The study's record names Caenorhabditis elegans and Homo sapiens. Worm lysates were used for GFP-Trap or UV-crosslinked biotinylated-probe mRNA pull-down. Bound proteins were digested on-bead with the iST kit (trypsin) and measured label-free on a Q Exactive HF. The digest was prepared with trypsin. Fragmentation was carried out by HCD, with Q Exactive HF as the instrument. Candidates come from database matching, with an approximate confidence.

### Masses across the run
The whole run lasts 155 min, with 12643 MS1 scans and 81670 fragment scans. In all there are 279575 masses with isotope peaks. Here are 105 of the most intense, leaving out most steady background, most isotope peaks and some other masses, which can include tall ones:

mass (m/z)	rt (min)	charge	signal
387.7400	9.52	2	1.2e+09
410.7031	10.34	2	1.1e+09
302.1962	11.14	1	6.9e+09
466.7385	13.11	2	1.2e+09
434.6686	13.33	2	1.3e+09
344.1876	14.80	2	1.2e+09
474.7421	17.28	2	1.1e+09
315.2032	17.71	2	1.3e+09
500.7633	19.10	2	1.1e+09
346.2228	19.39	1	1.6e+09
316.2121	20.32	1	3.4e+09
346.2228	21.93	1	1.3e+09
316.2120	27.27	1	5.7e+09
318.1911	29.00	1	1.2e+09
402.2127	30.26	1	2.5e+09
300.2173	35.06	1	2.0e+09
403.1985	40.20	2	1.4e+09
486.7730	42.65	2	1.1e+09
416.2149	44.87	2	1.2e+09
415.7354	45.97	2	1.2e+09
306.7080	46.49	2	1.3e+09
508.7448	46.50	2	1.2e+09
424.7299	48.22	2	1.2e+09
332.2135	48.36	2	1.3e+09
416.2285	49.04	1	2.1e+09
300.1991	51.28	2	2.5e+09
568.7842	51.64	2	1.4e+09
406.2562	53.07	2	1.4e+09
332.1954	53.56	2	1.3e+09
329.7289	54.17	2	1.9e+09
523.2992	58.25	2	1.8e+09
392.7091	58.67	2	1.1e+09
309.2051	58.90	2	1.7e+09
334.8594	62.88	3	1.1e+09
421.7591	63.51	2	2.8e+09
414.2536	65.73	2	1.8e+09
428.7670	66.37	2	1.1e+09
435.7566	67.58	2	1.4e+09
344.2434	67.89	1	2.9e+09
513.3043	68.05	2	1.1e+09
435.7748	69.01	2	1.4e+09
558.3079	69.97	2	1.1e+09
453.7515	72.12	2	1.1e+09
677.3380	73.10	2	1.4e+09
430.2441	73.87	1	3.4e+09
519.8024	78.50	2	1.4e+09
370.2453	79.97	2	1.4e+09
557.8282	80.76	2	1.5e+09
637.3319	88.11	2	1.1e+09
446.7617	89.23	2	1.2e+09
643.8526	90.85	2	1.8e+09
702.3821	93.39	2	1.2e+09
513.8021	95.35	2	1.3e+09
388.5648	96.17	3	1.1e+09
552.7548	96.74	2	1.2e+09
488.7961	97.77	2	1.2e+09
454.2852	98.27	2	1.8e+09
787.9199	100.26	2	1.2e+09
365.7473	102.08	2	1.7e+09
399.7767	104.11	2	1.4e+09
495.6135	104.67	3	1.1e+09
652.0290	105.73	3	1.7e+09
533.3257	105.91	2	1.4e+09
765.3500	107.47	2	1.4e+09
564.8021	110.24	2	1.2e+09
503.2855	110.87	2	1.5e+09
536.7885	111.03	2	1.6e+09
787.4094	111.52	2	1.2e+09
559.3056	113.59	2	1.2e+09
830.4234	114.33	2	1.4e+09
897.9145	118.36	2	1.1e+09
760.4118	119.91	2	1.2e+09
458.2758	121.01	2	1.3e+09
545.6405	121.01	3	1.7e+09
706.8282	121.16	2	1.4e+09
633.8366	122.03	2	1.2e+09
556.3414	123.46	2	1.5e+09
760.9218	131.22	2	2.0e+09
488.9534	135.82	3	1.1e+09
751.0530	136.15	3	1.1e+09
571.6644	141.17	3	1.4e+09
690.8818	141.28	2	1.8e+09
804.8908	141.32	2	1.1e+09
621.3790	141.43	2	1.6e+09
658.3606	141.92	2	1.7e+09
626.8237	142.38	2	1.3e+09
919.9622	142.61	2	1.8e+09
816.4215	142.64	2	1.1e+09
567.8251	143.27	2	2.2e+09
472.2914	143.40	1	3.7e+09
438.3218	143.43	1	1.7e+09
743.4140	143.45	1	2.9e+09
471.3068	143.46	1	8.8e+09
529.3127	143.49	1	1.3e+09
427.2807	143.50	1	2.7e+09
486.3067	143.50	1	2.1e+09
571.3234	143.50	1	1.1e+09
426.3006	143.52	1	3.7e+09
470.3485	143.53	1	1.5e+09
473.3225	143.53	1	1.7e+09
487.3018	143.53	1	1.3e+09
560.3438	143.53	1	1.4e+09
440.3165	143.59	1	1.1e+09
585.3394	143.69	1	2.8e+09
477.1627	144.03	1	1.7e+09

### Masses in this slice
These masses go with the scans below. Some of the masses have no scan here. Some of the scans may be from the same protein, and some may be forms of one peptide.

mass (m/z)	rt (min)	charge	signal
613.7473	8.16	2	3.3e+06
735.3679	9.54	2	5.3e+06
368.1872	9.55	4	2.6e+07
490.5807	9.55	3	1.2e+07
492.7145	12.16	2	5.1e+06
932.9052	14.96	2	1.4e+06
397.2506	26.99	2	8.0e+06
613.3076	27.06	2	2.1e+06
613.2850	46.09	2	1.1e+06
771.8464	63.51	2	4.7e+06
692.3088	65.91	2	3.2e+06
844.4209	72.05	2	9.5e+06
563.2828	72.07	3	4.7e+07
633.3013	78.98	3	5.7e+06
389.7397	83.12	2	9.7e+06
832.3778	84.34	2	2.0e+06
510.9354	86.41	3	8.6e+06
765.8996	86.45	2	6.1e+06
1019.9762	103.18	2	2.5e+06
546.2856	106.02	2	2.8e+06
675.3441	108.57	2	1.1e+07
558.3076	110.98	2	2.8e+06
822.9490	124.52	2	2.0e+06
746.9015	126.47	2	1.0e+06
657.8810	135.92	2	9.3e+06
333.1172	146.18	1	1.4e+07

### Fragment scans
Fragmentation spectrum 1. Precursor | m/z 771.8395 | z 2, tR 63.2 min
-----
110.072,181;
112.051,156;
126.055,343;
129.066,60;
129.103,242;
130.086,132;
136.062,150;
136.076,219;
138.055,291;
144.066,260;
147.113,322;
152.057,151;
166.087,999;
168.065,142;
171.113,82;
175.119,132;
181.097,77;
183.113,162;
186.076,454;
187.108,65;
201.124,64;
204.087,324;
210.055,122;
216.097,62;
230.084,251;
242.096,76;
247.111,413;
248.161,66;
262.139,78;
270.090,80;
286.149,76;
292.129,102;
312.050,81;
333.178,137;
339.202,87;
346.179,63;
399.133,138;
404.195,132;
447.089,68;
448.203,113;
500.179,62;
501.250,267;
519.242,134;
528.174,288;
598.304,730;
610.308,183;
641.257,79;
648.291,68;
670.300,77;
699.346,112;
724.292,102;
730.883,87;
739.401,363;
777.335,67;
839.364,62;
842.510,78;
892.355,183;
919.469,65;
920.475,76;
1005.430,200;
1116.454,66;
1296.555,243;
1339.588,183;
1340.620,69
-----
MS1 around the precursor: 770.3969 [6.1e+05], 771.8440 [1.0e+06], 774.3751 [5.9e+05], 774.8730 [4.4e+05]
Proposed sequence: VM[+15.9949]YQLDEEADADK - 0.99
Protein: Eukaryotic translation initiation factor 3 subunit G (eif-3.G, Q19706)
What each peak is:
247.111 b2
147.113 y1
1296.555 y11
129.103 y1-18
136.076 imm. Y
1005.430 y9
892.355 y8
183.113 b2-64
333.178 y3
519.242 y5
130.086 y1-17
448.203 y4
262.139 y2
648.291 y6
777.335 y7
1116.454 y10-17
346.179 b3-64

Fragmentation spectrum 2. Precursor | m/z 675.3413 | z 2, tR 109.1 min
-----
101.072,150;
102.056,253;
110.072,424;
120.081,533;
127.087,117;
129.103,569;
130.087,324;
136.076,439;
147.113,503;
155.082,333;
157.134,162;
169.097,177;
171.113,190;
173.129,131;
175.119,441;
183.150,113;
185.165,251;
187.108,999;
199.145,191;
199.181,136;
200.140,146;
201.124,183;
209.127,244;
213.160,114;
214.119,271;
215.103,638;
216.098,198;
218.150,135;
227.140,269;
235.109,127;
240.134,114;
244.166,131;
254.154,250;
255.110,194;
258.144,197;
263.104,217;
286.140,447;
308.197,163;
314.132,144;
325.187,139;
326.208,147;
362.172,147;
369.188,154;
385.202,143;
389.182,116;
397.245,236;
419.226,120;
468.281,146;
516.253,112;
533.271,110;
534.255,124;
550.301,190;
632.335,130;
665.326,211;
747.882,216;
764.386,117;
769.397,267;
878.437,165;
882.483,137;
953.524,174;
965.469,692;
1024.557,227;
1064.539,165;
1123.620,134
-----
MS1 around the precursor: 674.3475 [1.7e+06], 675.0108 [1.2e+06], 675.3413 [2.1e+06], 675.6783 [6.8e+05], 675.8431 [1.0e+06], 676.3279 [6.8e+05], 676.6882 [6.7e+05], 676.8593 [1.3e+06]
Proposed sequence: GDLVSNVDFVER - 0.98
Protein: Torsin-like protein (ooc-5, Q95NU5)
What each peak is:
965.469 y8
120.081 imm. F
286.140 b3
175.119 y1
102.056 imm. E
665.326 y5
258.144 a3
550.301 y4
878.437 y7
1064.539 y9
362.172 internal VDF
533.271 y4-17

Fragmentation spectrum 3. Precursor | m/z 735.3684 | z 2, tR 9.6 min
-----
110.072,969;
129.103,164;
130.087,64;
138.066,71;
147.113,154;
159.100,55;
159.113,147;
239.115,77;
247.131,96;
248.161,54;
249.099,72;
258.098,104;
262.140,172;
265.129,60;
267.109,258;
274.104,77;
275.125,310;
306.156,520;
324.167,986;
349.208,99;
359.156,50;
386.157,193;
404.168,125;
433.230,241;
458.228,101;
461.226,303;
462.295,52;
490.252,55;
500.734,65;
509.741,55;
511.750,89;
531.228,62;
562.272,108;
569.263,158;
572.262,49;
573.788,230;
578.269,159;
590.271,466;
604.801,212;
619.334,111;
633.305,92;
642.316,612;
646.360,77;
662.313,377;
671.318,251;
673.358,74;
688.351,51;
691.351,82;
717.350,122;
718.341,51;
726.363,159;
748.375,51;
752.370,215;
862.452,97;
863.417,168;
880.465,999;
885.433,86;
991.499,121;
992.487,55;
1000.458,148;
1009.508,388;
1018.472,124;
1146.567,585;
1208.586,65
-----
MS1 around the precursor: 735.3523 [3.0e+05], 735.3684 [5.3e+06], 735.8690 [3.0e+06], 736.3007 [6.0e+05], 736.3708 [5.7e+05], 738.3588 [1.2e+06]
Proposed sequence: SVHHEPHRLDDK - 0.99
Protein: Transmembrane protein (CELE_W05F2.3, Q9TYT8)
What each peak is:
880.465 y7
324.167 b3
110.072 imm. H
642.316 y10^2
1146.567 y9
306.156 b3-18
590.271 b5
1009.508 y8
662.313 b11^2
275.125 internal HH
461.226 b4
267.109 internal HE
433.230 a4
573.788 y9^2
604.801 b10^2
386.157 internal HHE-18
262.140 y2
129.103 y1-18
726.363 precursor-18^2
147.113 y1
159.113 a2
404.168 internal HHE
991.499 y8-18
619.334 internal PHRLD
562.272 a5
862.452 y7-18
247.131 internal HH-28
239.115 internal HE-28
249.099 internal HE-18
1208.586 b10
130.087 y1-17
490.252 y4
992.487 y8-17
359.156 y3-18
572.262 b5-18

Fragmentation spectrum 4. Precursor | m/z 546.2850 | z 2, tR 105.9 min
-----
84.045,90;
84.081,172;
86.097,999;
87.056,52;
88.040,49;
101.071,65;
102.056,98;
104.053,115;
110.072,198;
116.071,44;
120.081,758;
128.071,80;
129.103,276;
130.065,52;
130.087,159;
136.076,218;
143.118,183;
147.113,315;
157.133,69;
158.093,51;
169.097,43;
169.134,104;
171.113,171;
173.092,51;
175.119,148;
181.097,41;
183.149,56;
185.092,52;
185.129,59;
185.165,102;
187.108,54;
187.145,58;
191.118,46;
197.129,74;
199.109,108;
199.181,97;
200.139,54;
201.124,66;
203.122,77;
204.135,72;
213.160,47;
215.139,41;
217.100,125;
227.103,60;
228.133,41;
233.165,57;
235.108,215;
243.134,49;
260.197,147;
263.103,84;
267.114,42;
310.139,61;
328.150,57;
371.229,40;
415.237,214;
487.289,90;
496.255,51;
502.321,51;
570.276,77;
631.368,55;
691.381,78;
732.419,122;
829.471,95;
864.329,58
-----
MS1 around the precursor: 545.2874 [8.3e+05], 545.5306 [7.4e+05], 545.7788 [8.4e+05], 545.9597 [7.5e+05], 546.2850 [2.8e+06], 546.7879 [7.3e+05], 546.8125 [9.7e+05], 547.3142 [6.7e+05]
Proposed sequence: FDPTEIELK - 0.99
Protein: ATP-dependent DNA helicase (CELE_Y69H2.7, K8F7X9)
What each peak is:
86.097 imm. L/I
120.081 imm. F
147.113 y1
129.103 y1-18
235.108 a2
415.237 y7^2
84.081 imm. K-17
171.113 internal PT-28
130.087 y1-17
260.197 y2
732.419 y6
199.109 internal PT
102.056 imm. E
829.471 y7
84.045 imm. E-18
263.103 b2
570.276 internal PTEIE
310.139 internal PTE-18
328.150 internal PTE
631.368 y5
502.321 y4
88.040 imm. D
243.134 internal EI
181.097 internal PT-18
215.139 internal EI-28
371.229 y3-18

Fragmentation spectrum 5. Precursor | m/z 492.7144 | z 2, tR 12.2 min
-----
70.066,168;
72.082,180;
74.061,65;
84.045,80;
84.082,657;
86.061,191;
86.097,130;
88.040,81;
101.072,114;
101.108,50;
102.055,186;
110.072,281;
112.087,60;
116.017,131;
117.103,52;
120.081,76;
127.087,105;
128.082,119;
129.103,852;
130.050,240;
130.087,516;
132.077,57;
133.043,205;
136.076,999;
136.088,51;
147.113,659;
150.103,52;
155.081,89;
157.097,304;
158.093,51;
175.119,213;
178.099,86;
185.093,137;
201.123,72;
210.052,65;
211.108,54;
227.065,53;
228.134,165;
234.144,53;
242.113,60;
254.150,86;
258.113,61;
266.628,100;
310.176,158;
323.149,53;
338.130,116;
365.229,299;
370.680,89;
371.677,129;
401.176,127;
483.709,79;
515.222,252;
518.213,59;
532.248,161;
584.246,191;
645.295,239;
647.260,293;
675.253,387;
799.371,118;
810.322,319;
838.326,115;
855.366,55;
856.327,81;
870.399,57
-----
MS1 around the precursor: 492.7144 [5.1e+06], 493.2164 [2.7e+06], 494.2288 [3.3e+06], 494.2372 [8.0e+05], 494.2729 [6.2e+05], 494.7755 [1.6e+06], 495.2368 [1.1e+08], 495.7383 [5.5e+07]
Proposed sequence: [+42.0106]-SDRNC[+57.0215]YK - 0.99
Protein: CCHC-type domain-containing protein (CELE_K08D12.3, Q966I7)
What each peak is:
136.076 imm. Y
129.103 y1-18
147.113 y1
84.082 imm. K-17
130.087 y1-17
675.253 b5
810.322 a6
647.260 a5
515.222 b4
130.050 b1
133.043 imm. C(cam)
584.246 y4
102.055 a1
310.176 y2
401.176 b3
338.130 b5^2
838.326 b6
370.680 y5^2
88.040 imm. D
483.709 precursor-18^2
258.113 b4^2
112.087 imm. R-17
227.065 b2-18
101.108 imm. K

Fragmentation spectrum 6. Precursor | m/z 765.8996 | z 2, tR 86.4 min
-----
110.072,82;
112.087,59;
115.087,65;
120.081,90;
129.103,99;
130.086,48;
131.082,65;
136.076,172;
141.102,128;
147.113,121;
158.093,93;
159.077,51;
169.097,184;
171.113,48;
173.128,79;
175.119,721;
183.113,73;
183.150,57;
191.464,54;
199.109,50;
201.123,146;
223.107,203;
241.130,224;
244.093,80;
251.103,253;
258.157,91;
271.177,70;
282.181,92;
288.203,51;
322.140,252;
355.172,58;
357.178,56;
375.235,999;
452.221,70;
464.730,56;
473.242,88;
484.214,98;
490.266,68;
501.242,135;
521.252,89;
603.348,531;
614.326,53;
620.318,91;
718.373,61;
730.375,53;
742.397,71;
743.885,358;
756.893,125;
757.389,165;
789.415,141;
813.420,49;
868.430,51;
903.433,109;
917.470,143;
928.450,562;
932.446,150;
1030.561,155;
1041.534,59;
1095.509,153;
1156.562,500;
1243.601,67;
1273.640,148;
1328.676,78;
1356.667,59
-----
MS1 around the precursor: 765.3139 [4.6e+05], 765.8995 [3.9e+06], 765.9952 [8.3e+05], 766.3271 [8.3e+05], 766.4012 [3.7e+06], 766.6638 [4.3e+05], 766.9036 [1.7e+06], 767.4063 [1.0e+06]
Proposed sequence: TRNELQADIDSLR - 0.99
Protein: Transmembrane protein (CELE_W05F2.3, Q9TYT8)
What each peak is:
375.235 y3
175.119 y1
928.450 b8
603.348 y5
1156.562 b10
241.130 b2-17
757.389 precursor-17^2
1030.561 y9
1273.640 y11
201.123 internal SL
917.470 y8
789.415 y7
501.242 b4
756.893 precursor-18^2
484.214 b4-17
158.093 y1-17
258.157 b2
244.093 internal NE
173.128 internal SL-28
1328.676 a12
183.113 internal SL-18
271.177 y2-17
490.266 y4
1243.601 b11
718.373 y6
1356.667 b12
112.087 imm. R-17
1041.534 b9
355.172 b3-17
464.730 b8^2
357.178 internal NEL
614.326 b5
288.203 y2
813.420 b7

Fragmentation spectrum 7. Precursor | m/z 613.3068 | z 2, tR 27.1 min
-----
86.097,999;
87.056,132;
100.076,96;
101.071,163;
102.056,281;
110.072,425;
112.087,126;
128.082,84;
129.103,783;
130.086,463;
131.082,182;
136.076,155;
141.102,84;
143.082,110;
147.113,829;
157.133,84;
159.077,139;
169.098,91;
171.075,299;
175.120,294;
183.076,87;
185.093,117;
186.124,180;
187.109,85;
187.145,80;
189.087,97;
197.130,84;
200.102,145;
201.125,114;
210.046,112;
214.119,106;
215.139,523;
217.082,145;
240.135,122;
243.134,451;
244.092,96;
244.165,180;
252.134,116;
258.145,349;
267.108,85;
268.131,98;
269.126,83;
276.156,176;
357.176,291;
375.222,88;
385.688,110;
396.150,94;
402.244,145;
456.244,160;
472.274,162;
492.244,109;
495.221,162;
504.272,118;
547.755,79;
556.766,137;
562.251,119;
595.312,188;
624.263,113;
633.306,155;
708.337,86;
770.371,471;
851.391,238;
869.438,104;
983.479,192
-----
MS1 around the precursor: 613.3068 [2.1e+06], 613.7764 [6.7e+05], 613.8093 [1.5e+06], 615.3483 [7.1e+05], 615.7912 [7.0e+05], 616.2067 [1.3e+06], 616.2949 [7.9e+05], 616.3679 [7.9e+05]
Proposed sequence: LENVHEEVEK - 0.99
Protein: Protein LTV1 homolog (T23D8.3, O02327)
What each peak is:
86.097 imm. L/I
147.113 y1
129.103 y1-18
215.139 a2
770.371 y6
130.086 y1-17
243.134 b2
110.072 imm. H
258.145 y2-18
357.176 b3
102.056 imm. E
851.391 b7
983.479 y8
186.124 internal NV-28
276.156 y2
495.221 internal VHEE
456.244 b4
633.306 y5
556.766 y9^2
87.056 imm. N
504.272 y4
385.688 y6^2
492.244 y8^2
214.119 internal NV
869.438 y7
244.092 internal EN
396.150 internal HEE
375.222 y3
267.108 internal HE
547.755 y9-18^2

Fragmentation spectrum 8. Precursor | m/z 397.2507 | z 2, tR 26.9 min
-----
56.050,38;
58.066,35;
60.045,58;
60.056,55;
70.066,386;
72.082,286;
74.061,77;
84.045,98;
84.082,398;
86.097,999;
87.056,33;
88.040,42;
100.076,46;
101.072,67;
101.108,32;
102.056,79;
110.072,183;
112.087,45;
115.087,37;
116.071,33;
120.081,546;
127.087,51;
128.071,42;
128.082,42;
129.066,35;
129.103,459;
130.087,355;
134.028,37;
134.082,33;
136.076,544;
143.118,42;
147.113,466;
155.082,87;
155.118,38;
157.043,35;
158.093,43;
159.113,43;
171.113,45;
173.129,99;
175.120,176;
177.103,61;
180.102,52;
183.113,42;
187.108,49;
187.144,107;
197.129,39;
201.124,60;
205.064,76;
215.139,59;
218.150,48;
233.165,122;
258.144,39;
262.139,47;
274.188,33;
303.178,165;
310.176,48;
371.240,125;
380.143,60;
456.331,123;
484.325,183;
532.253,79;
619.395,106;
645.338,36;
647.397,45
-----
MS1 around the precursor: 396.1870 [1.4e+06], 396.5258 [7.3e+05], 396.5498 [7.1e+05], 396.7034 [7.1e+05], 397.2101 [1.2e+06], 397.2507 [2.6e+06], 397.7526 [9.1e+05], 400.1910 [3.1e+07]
Proposed sequence: unidentified

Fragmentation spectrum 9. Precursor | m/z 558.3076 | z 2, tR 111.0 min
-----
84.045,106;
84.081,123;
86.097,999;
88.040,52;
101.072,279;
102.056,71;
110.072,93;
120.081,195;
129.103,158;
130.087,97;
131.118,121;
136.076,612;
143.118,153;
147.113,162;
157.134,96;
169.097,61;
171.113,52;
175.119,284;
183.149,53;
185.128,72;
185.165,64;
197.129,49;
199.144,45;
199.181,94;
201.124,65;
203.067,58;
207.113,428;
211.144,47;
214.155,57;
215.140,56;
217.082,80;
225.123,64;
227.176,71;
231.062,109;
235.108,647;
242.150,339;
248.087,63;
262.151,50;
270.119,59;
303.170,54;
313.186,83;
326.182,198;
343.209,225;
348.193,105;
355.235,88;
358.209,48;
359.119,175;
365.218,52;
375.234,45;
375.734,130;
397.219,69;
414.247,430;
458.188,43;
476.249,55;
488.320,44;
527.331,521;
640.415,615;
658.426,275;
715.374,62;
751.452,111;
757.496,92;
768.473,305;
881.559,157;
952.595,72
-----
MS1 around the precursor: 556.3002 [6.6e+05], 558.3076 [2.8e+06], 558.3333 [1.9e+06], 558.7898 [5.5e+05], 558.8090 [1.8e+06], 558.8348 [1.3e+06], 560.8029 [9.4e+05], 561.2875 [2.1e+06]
Proposed sequence: DDQVVALLSR - 0.99
Protein: Ig-like domain-containing protein (CELE_F21C10.7, Q19663)
What each peak is:
86.097 imm. L/I
640.415 y6-18
175.119 y1
101.072 imm. Q
658.426 y6
359.119 b3
231.062 b2
84.045 imm. Q-17
757.496 y7
203.067 a2
88.040 a1
262.151 y2
358.209 y3-17
375.234 y3
488.320 y4
458.188 b4
Likely co-fragmented peptide: YALQLIAPAR, 2+, precursor 558.33. Ions: b2 235.108, y3 343.209, b3 348.193, y4 414.247, b4 476.249, y5 527.331, y7 768.473, y8 881.559, y9 952.595

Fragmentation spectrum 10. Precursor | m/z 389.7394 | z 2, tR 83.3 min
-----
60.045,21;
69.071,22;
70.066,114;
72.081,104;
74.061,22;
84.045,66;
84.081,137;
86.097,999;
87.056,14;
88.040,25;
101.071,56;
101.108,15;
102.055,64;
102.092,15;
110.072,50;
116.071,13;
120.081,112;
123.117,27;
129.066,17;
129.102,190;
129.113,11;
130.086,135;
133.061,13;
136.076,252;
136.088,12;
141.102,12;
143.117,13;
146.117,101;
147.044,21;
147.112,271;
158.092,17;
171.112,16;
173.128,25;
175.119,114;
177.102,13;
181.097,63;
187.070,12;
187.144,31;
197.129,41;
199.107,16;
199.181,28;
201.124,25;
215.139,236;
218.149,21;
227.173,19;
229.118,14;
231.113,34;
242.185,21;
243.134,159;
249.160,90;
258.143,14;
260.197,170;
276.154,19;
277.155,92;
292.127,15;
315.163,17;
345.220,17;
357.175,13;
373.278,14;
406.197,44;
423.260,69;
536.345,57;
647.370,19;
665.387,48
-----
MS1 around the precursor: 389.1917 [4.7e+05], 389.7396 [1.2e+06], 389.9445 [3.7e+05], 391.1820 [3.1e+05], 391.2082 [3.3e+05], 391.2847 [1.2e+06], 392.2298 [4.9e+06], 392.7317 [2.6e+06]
Proposed sequence: unidentified

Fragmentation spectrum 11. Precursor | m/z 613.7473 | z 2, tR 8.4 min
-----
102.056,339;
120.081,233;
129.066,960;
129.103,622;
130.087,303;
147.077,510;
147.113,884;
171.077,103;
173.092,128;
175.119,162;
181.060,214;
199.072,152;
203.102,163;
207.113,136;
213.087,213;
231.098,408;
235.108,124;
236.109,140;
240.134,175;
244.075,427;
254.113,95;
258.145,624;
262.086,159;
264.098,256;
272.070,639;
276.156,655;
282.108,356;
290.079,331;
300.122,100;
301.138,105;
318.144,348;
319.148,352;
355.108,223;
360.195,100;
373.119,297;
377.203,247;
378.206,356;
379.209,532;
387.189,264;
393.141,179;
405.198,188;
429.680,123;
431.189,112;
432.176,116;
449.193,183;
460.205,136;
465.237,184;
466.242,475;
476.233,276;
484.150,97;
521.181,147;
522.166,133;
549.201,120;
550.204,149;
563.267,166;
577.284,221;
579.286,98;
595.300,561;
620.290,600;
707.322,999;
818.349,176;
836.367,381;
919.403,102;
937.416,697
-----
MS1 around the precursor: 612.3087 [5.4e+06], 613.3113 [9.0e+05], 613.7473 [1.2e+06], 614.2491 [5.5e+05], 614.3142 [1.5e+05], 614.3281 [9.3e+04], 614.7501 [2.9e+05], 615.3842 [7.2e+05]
Proposed sequence: EC[+57.0215]TESGSAEEK - 0.99
Protein: CCHC-type domain-containing protein (CELE_K08D12.3, Q966I7)
What each peak is:
707.322 y7
147.113 y1
937.416 y9
276.156 y2
272.070 b2-18
258.145 y2-18
129.103 y1-18
620.290 y6
231.098 internal TE
836.367 y8
102.056 a1
290.079 b2
130.087 y1-17
373.119 b3-18
476.233 y4
387.189 y3-18
213.087 internal TE-18
405.198 y3
818.349 y8-18
563.267 y5
203.102 internal TE-28
262.086 a2
460.205 y9-18^2
919.403 y9-18

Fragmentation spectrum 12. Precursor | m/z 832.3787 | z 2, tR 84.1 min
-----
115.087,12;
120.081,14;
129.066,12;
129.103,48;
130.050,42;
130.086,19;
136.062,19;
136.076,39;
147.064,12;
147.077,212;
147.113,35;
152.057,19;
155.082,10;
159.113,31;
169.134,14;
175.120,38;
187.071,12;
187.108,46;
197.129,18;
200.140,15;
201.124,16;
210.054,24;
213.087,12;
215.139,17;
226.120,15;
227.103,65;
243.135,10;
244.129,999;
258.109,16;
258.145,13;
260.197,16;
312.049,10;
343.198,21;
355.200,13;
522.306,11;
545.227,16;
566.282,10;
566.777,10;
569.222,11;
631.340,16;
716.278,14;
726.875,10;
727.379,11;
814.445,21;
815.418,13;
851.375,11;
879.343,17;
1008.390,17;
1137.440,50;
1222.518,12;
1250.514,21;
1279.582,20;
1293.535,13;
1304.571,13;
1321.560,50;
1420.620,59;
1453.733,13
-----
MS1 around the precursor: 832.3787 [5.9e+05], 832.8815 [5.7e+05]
Proposed sequence: KEGDDGNYEELAVPQ - 0.99
Protein: Uncharacterized protein (CELE_F36H12.4, O76717)
What each peak is:
244.129 y2
147.077 y1
227.103 y2-17
1420.620 b13
1321.560 b12
1137.440 b10
130.050 y1-17
136.076 imm. Y
343.198 y3
1250.514 b11
197.129 internal VP
215.139 internal EL-28
1008.390 b9
879.343 b8
545.227 b5
226.120 y2-18
716.278 b7
169.134 internal VP-28
258.145 b2
1222.518 a11
129.066 y1-18
187.071 internal EG
569.222 b10^2
243.135 internal EL

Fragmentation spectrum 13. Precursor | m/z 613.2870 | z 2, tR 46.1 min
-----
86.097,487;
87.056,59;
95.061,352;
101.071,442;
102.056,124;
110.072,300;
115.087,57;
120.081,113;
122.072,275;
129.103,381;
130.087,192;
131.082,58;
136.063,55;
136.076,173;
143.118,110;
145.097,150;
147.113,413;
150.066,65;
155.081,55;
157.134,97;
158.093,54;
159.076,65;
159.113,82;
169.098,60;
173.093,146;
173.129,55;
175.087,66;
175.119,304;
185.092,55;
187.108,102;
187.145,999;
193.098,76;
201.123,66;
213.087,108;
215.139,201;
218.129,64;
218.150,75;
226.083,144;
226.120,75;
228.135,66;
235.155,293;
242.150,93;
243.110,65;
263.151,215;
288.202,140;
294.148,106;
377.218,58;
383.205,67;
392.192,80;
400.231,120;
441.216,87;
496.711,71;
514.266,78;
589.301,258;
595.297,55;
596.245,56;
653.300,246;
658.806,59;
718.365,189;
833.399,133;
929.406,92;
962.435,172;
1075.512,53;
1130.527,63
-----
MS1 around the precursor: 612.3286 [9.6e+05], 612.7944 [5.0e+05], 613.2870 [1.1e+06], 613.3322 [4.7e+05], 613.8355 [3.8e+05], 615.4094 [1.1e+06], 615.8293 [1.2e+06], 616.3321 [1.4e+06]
Proposed sequence: TLQNDPDFM[+15.9949]K isolated at M+1 - 0.99
Protein: ATP-dependent DNA helicase (CELE_Y69H2.7, K8F7X9)
What each peak is:
187.145 a2
86.097 imm. L/I
101.071 imm. Q
147.113 y1
129.103 y1-18
589.301 y5-64
653.300 y5
215.139 b2
130.087 y1-17
120.081 imm. F
294.148 y2
441.216 y3
496.711 y8-18^2
87.056 imm. N
377.218 y3-64

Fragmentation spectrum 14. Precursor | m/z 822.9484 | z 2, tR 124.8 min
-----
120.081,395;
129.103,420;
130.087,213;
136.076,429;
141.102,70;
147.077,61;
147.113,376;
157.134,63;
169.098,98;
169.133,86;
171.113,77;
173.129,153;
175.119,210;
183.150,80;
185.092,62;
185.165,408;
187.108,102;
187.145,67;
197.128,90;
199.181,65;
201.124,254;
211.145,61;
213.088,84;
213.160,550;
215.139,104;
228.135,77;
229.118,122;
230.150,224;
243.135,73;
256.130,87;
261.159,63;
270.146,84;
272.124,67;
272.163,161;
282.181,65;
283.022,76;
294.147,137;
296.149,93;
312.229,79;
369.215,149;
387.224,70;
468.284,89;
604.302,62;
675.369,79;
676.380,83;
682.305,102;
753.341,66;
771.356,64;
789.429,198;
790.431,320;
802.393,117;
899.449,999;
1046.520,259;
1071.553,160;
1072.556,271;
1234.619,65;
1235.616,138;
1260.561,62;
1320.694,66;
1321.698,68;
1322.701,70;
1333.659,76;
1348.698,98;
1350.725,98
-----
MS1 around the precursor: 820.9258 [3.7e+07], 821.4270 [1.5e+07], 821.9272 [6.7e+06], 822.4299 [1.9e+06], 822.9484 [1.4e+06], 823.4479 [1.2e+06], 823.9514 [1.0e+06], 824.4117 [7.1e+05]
Proposed sequence: VIVSSLFPPTEQEAK - 0.99
Protein: tRNA (cytosine(34)-C(5))-methyltransferase (nsun-2, Q9BL15)
What each peak is:
899.449 y8
213.160 b2
129.103 y1-18
185.165 a2
120.081 imm. F
147.113 y1
1046.520 y9
201.124 y2-17
130.087 y1-17
802.393 y7
682.305 internal PPTEQE
468.284 b5-18
312.229 b3
1333.659 y12
387.224 internal IVSS
604.302 y5

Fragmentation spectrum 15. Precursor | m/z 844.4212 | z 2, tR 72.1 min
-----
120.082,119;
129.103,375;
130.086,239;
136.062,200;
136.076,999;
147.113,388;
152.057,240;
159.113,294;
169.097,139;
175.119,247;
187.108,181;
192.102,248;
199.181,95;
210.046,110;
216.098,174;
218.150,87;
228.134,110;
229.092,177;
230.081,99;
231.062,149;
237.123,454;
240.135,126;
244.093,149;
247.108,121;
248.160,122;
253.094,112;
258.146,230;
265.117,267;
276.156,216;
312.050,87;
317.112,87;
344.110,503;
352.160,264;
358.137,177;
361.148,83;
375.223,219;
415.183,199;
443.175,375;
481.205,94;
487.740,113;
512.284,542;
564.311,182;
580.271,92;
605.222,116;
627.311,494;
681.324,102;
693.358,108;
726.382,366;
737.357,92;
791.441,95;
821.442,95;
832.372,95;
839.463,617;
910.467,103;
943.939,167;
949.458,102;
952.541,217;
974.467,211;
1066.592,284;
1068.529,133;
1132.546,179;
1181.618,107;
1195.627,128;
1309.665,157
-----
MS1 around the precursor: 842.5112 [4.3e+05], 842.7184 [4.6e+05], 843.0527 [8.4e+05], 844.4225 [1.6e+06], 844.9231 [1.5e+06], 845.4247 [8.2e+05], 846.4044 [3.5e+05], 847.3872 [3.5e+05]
Proposed sequence: YTNNENILVDHVEK - 0.99
Protein: Serine hydroxymethyltransferase (mel-32, P50432)
What each peak is:
136.076 imm. Y
839.463 y7
512.284 y4
627.311 y5
237.123 a2
147.113 y1
129.103 y1-18
726.382 y6
1066.592 y9
265.117 b2
352.160 internal VDH
130.086 y1-17
258.146 y2-18
375.223 y3
952.541 y8
276.156 y2
229.092 internal NN
358.137 internal NNE
216.098 internal TN
1309.665 y11
244.093 internal NE
1195.627 y10
247.108 b2-18
605.222 b5-17
253.094 internal DH
228.134 internal NI
821.442 y7-18
481.205 internal DHVE
361.148 b3-18

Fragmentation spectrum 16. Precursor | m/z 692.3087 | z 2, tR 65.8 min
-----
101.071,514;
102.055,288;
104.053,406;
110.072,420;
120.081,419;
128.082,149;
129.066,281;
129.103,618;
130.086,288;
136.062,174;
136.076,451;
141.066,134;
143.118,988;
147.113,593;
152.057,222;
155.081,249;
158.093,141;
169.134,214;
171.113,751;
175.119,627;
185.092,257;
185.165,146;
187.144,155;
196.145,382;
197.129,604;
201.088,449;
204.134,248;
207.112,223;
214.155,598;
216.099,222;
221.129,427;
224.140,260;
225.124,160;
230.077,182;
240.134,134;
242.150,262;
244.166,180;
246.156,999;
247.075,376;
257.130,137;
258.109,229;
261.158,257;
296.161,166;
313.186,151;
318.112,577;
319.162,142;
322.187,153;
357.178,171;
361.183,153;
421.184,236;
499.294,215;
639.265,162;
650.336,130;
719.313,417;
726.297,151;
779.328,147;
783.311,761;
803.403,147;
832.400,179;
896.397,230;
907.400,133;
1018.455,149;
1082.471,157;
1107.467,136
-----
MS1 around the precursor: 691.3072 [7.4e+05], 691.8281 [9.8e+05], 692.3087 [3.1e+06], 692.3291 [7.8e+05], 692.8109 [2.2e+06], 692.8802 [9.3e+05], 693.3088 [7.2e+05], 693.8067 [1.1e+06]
Proposed sequence: AVMDALGSAM[+15.9949]C[+57.0215]NK - 0.99
Protein: Serine hydroxymethyltransferase (mel-32, P50432)
What each peak is:
143.118 a2
783.311 y7
171.113 b2
129.103 y1-18
147.113 y1
318.112 internal MDA
719.313 y7-64
104.053 imm. M
130.086 y1-17
242.150 internal ALG
261.158 y2
421.184 y3
896.397 y8
216.099 internal GSA
832.400 y8-64
357.178 internal DALG
639.265 y5
1082.471 y10
726.297 y6

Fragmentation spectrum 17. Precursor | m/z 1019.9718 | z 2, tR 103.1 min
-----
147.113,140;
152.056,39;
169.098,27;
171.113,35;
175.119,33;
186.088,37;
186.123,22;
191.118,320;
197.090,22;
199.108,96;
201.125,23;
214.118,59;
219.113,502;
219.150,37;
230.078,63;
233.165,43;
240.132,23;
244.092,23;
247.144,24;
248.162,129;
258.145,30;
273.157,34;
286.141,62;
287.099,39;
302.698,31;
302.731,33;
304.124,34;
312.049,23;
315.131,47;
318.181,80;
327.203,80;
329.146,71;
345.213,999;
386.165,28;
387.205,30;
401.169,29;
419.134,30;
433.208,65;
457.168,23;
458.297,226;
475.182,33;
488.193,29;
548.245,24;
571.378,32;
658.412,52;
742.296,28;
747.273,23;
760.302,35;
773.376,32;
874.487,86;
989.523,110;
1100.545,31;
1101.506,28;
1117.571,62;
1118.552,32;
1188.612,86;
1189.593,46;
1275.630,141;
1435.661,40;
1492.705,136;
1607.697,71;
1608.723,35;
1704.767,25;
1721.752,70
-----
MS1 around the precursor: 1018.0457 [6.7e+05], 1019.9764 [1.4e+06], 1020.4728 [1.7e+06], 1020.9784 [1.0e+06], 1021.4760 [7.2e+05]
Proposed sequence: AFVNDGC[+57.0215]SAQDSESLLPTK - 0.99
Protein: Transmembrane protein (CELE_W05F2.3, Q9TYT8)
What each peak is:
345.213 y3
219.113 b2
191.118 a2
458.297 y4
1275.630 y12
147.113 y1
1492.705 y14
248.162 y2
989.523 y9
199.108 internal PT
1188.612 y11
874.487 y8
327.203 y3-18
318.181 b3
329.146 internal VND
1607.697 y15
1721.752 y16
230.078 internal ND
1117.571 y10
214.118 internal VN
658.412 y6
315.131 internal AQD
1435.661 y13
287.099 internal NDG
219.150 internal FV-28
171.113 internal PT-28
571.378 y5
1100.545 y10-17
386.165 internal VNDG
247.144 internal FV
747.273 b7-17
244.092 internal QD
201.125 internal SL
186.123 internal VN-28

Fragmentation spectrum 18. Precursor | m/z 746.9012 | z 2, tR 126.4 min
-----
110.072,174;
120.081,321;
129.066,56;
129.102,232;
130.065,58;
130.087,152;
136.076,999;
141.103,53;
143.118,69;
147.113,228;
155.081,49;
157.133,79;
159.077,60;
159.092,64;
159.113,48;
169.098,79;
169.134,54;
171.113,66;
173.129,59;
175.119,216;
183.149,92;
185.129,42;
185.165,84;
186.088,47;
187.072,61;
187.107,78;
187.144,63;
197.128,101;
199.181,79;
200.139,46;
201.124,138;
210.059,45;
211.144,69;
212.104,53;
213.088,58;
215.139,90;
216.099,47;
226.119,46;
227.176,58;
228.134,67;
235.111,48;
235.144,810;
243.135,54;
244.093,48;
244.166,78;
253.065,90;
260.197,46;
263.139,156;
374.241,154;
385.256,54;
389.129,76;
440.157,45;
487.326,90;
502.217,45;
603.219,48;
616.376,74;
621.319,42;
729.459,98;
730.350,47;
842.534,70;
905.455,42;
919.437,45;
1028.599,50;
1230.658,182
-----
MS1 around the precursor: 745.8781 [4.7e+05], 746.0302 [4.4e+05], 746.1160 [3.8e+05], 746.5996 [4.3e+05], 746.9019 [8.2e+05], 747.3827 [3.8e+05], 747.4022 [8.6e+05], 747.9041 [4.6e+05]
Proposed sequence: YVSDGEIIEIGGLK - 0.99
Protein: Metallo-beta-lactamase domain-containing protein (ethe-1, O17636)
What each peak is:
136.076 imm. Y
235.144 a2
129.102 y1-18
147.113 y1
1230.658 y12
263.139 b2
374.241 y4
130.087 y1-17
487.326 y5
215.139 internal EI-28
169.098 internal VS-18
199.181 internal II-28
187.107 internal VS
389.129 internal SDGE
842.534 y8
143.118 internal IG-28
228.134 internal IGG
171.113 internal IG
187.072 internal GE
159.077 internal GE-28
227.176 internal II
243.135 internal EI
1028.599 y10
159.113 internal VS-28
260.197 y2

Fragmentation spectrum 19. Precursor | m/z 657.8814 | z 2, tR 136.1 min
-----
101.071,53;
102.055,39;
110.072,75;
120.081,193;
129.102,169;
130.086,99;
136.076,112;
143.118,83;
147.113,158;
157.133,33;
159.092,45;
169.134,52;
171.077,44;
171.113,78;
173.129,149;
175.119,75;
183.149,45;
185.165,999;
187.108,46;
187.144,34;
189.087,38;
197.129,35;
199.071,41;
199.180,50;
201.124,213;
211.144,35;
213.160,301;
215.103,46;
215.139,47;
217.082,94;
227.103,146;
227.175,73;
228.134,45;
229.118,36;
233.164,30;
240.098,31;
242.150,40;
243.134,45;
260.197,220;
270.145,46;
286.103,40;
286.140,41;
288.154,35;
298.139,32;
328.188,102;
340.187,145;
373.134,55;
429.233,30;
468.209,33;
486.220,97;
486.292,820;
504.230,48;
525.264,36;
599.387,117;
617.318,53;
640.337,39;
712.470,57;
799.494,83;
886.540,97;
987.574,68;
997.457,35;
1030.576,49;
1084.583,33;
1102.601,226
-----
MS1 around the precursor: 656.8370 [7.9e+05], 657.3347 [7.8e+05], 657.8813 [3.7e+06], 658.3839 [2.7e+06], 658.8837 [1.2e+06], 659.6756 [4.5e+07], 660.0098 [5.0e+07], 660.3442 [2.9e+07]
Proposed sequence: LVDTSSLLPELK - 0.99
Protein: tRNA (cytosine(34)-C(5))-methyltransferase (nsun-2, Q9BL15)
What each peak is:
185.165 a2
486.292 y4
213.160 b2
1102.601 y10
260.197 y2
201.124 internal SL
129.102 y1-18
147.113 y1
173.129 internal SL-28
227.103 internal PE
340.187 internal LPE
328.188 b3
130.086 y1-17
217.082 internal DT
799.494 y7
227.175 internal LL
987.574 y9
712.470 y6
199.180 internal LL-28
215.139 internal EL-28
187.108 internal VD-28
270.145 internal SSL-18
215.103 internal VD
243.134 internal EL
183.149 internal LP-28
171.077 internal TS-18
199.071 internal DT-18
102.055 imm. E
189.087 internal TS
288.154 internal SSL
211.144 internal LP
1084.583 y10-18
429.233 b4

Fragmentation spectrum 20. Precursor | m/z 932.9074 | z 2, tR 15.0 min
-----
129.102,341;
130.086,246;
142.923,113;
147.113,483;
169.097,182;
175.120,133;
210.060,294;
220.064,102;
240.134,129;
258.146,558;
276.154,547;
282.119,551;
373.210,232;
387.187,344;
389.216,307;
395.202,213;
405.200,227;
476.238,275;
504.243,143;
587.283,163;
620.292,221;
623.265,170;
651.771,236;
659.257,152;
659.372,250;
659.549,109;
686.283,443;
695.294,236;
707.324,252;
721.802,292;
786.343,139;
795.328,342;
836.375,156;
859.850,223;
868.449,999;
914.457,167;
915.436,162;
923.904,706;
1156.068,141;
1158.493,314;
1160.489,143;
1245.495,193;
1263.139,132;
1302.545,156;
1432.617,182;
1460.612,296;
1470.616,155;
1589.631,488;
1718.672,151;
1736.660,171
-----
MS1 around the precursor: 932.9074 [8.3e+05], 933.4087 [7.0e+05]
Proposed sequence: unassigned

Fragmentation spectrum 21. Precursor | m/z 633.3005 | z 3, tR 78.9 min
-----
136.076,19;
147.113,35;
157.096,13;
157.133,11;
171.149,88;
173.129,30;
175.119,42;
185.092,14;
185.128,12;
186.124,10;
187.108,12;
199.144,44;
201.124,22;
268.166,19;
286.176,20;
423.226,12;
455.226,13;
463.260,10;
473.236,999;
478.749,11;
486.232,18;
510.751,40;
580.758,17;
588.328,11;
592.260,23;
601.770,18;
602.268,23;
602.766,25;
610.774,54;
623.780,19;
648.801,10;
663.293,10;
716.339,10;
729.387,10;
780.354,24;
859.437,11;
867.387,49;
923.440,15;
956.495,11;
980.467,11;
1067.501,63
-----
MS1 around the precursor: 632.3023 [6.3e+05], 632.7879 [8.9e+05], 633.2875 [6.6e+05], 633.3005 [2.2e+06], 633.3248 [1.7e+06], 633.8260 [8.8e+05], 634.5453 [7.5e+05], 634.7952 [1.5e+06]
Proposed sequence: DKEEYEIVEVDEGTNK isolated at M+1 - 0.45 / VVEC[+57.0215]IDHGMDGMHVAVK isolated at M+1 - 0.10
The evidence is split between these peptides.
Protein: Protein LTV1 homolog (T23D8.3, O02327), if the peptide is right
What each peak is (first sequence):
867.387 b15-17^2
147.113 y1
136.076 imm. Y
663.293 y6

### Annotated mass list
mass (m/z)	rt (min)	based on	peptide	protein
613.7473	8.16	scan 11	EC[+57.0215]TESGSAEEK	CCHC-type domain-containing protein (Q966I7)
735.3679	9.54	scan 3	SVHHEPHRLDDK	Transmembrane protein (Q9TYT8)
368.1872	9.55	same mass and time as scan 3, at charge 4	SVHHEPHRLDDK	Transmembrane protein (Q9TYT8)
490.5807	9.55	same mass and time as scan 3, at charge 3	SVHHEPHRLDDK	Transmembrane protein (Q9TYT8)
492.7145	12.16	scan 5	[+42.0106]-SDRNC[+57.0215]YK	CCHC-type domain-containing protein (Q966I7)
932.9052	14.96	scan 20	unlabelled	-
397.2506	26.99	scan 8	unlabelled	-
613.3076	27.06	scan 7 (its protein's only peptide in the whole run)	LENVHEEVEK	T23D8.3 (rests on one peptide)
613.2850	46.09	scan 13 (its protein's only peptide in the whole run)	TLQNDPDFM[+15.9949]K isolated at M+1	ATP-dependent DNA helicase (K8F7X9) (rests on one peptide)
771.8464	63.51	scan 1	VM[+15.9949]YQLDEEADADK	eif-3.G
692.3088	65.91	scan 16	AVMDALGSAM[+15.9949]C[+57.0215]NK	mel-32
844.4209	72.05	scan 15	YTNNENILVDHVEK	mel-32
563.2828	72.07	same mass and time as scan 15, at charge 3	YTNNENILVDHVEK	mel-32
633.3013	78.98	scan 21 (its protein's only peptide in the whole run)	DKEEYEIVEVDEGTNK isolated at M+1 (only a guess)	T23D8.3, if the peptide is right (rests on one peptide)
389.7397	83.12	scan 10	unlabelled	-
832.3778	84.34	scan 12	KEGDDGNYEELAVPQ	Uncharacterized protein (O76717)
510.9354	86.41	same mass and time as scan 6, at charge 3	TRNELQADIDSLR	Transmembrane protein (Q9TYT8)
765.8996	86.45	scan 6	TRNELQADIDSLR	Transmembrane protein (Q9TYT8)
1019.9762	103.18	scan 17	AFVNDGC[+57.0215]SAQDSESLLPTK	Transmembrane protein (Q9TYT8)
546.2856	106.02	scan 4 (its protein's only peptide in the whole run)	FDPTEIELK	ATP-dependent DNA helicase (K8F7X9) (rests on one peptide)
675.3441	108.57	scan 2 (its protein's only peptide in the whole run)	GDLVSNVDFVER	ooc-5 (rests on one peptide)
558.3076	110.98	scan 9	DDQVVALLSR	Ig-like domain-containing protein (Q19663)
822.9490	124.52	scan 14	VIVSSLFPPTEQEAK	nsun-2
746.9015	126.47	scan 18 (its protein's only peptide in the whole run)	YVSDGEIIEIGGLK	ethe-1 (rests on one peptide)
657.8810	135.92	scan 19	LVDTSSLLPELK	nsun-2
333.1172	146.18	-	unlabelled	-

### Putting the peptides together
- Scans 3, 6 and 17: 3 peptides of Transmembrane protein (CELE_W05F2.3, Q9TYT8). These scans cover residues 22-33, 119-131 and 188-206 of its 222 residues.
- Scans 4 and 13: 2 peptides of ATP-dependent DNA helicase (CELE_Y69H2.7, K8F7X9). These scans cover residues 59-68 and 404-412 of its 478 residues.
- Scans 5 and 11: 2 peptides of CCHC-type domain-containing protein (CELE_K08D12.3, Q966I7). These scans cover residues 2-8 and 121-131 of its 151 residues.
- Scans 14 and 19: 2 peptides of tRNA (cytosine(34)-C(5))-methyltransferase (nsun-2, Q9BL15). These scans cover residues 334-345 and 377-391 of its 684 residues.
- Scans 15 and 16: 2 peptides of Serine hydroxymethyltransferase (mel-32, P50432). These scans cover residues 41-54 and 86-98 of its 507 residues.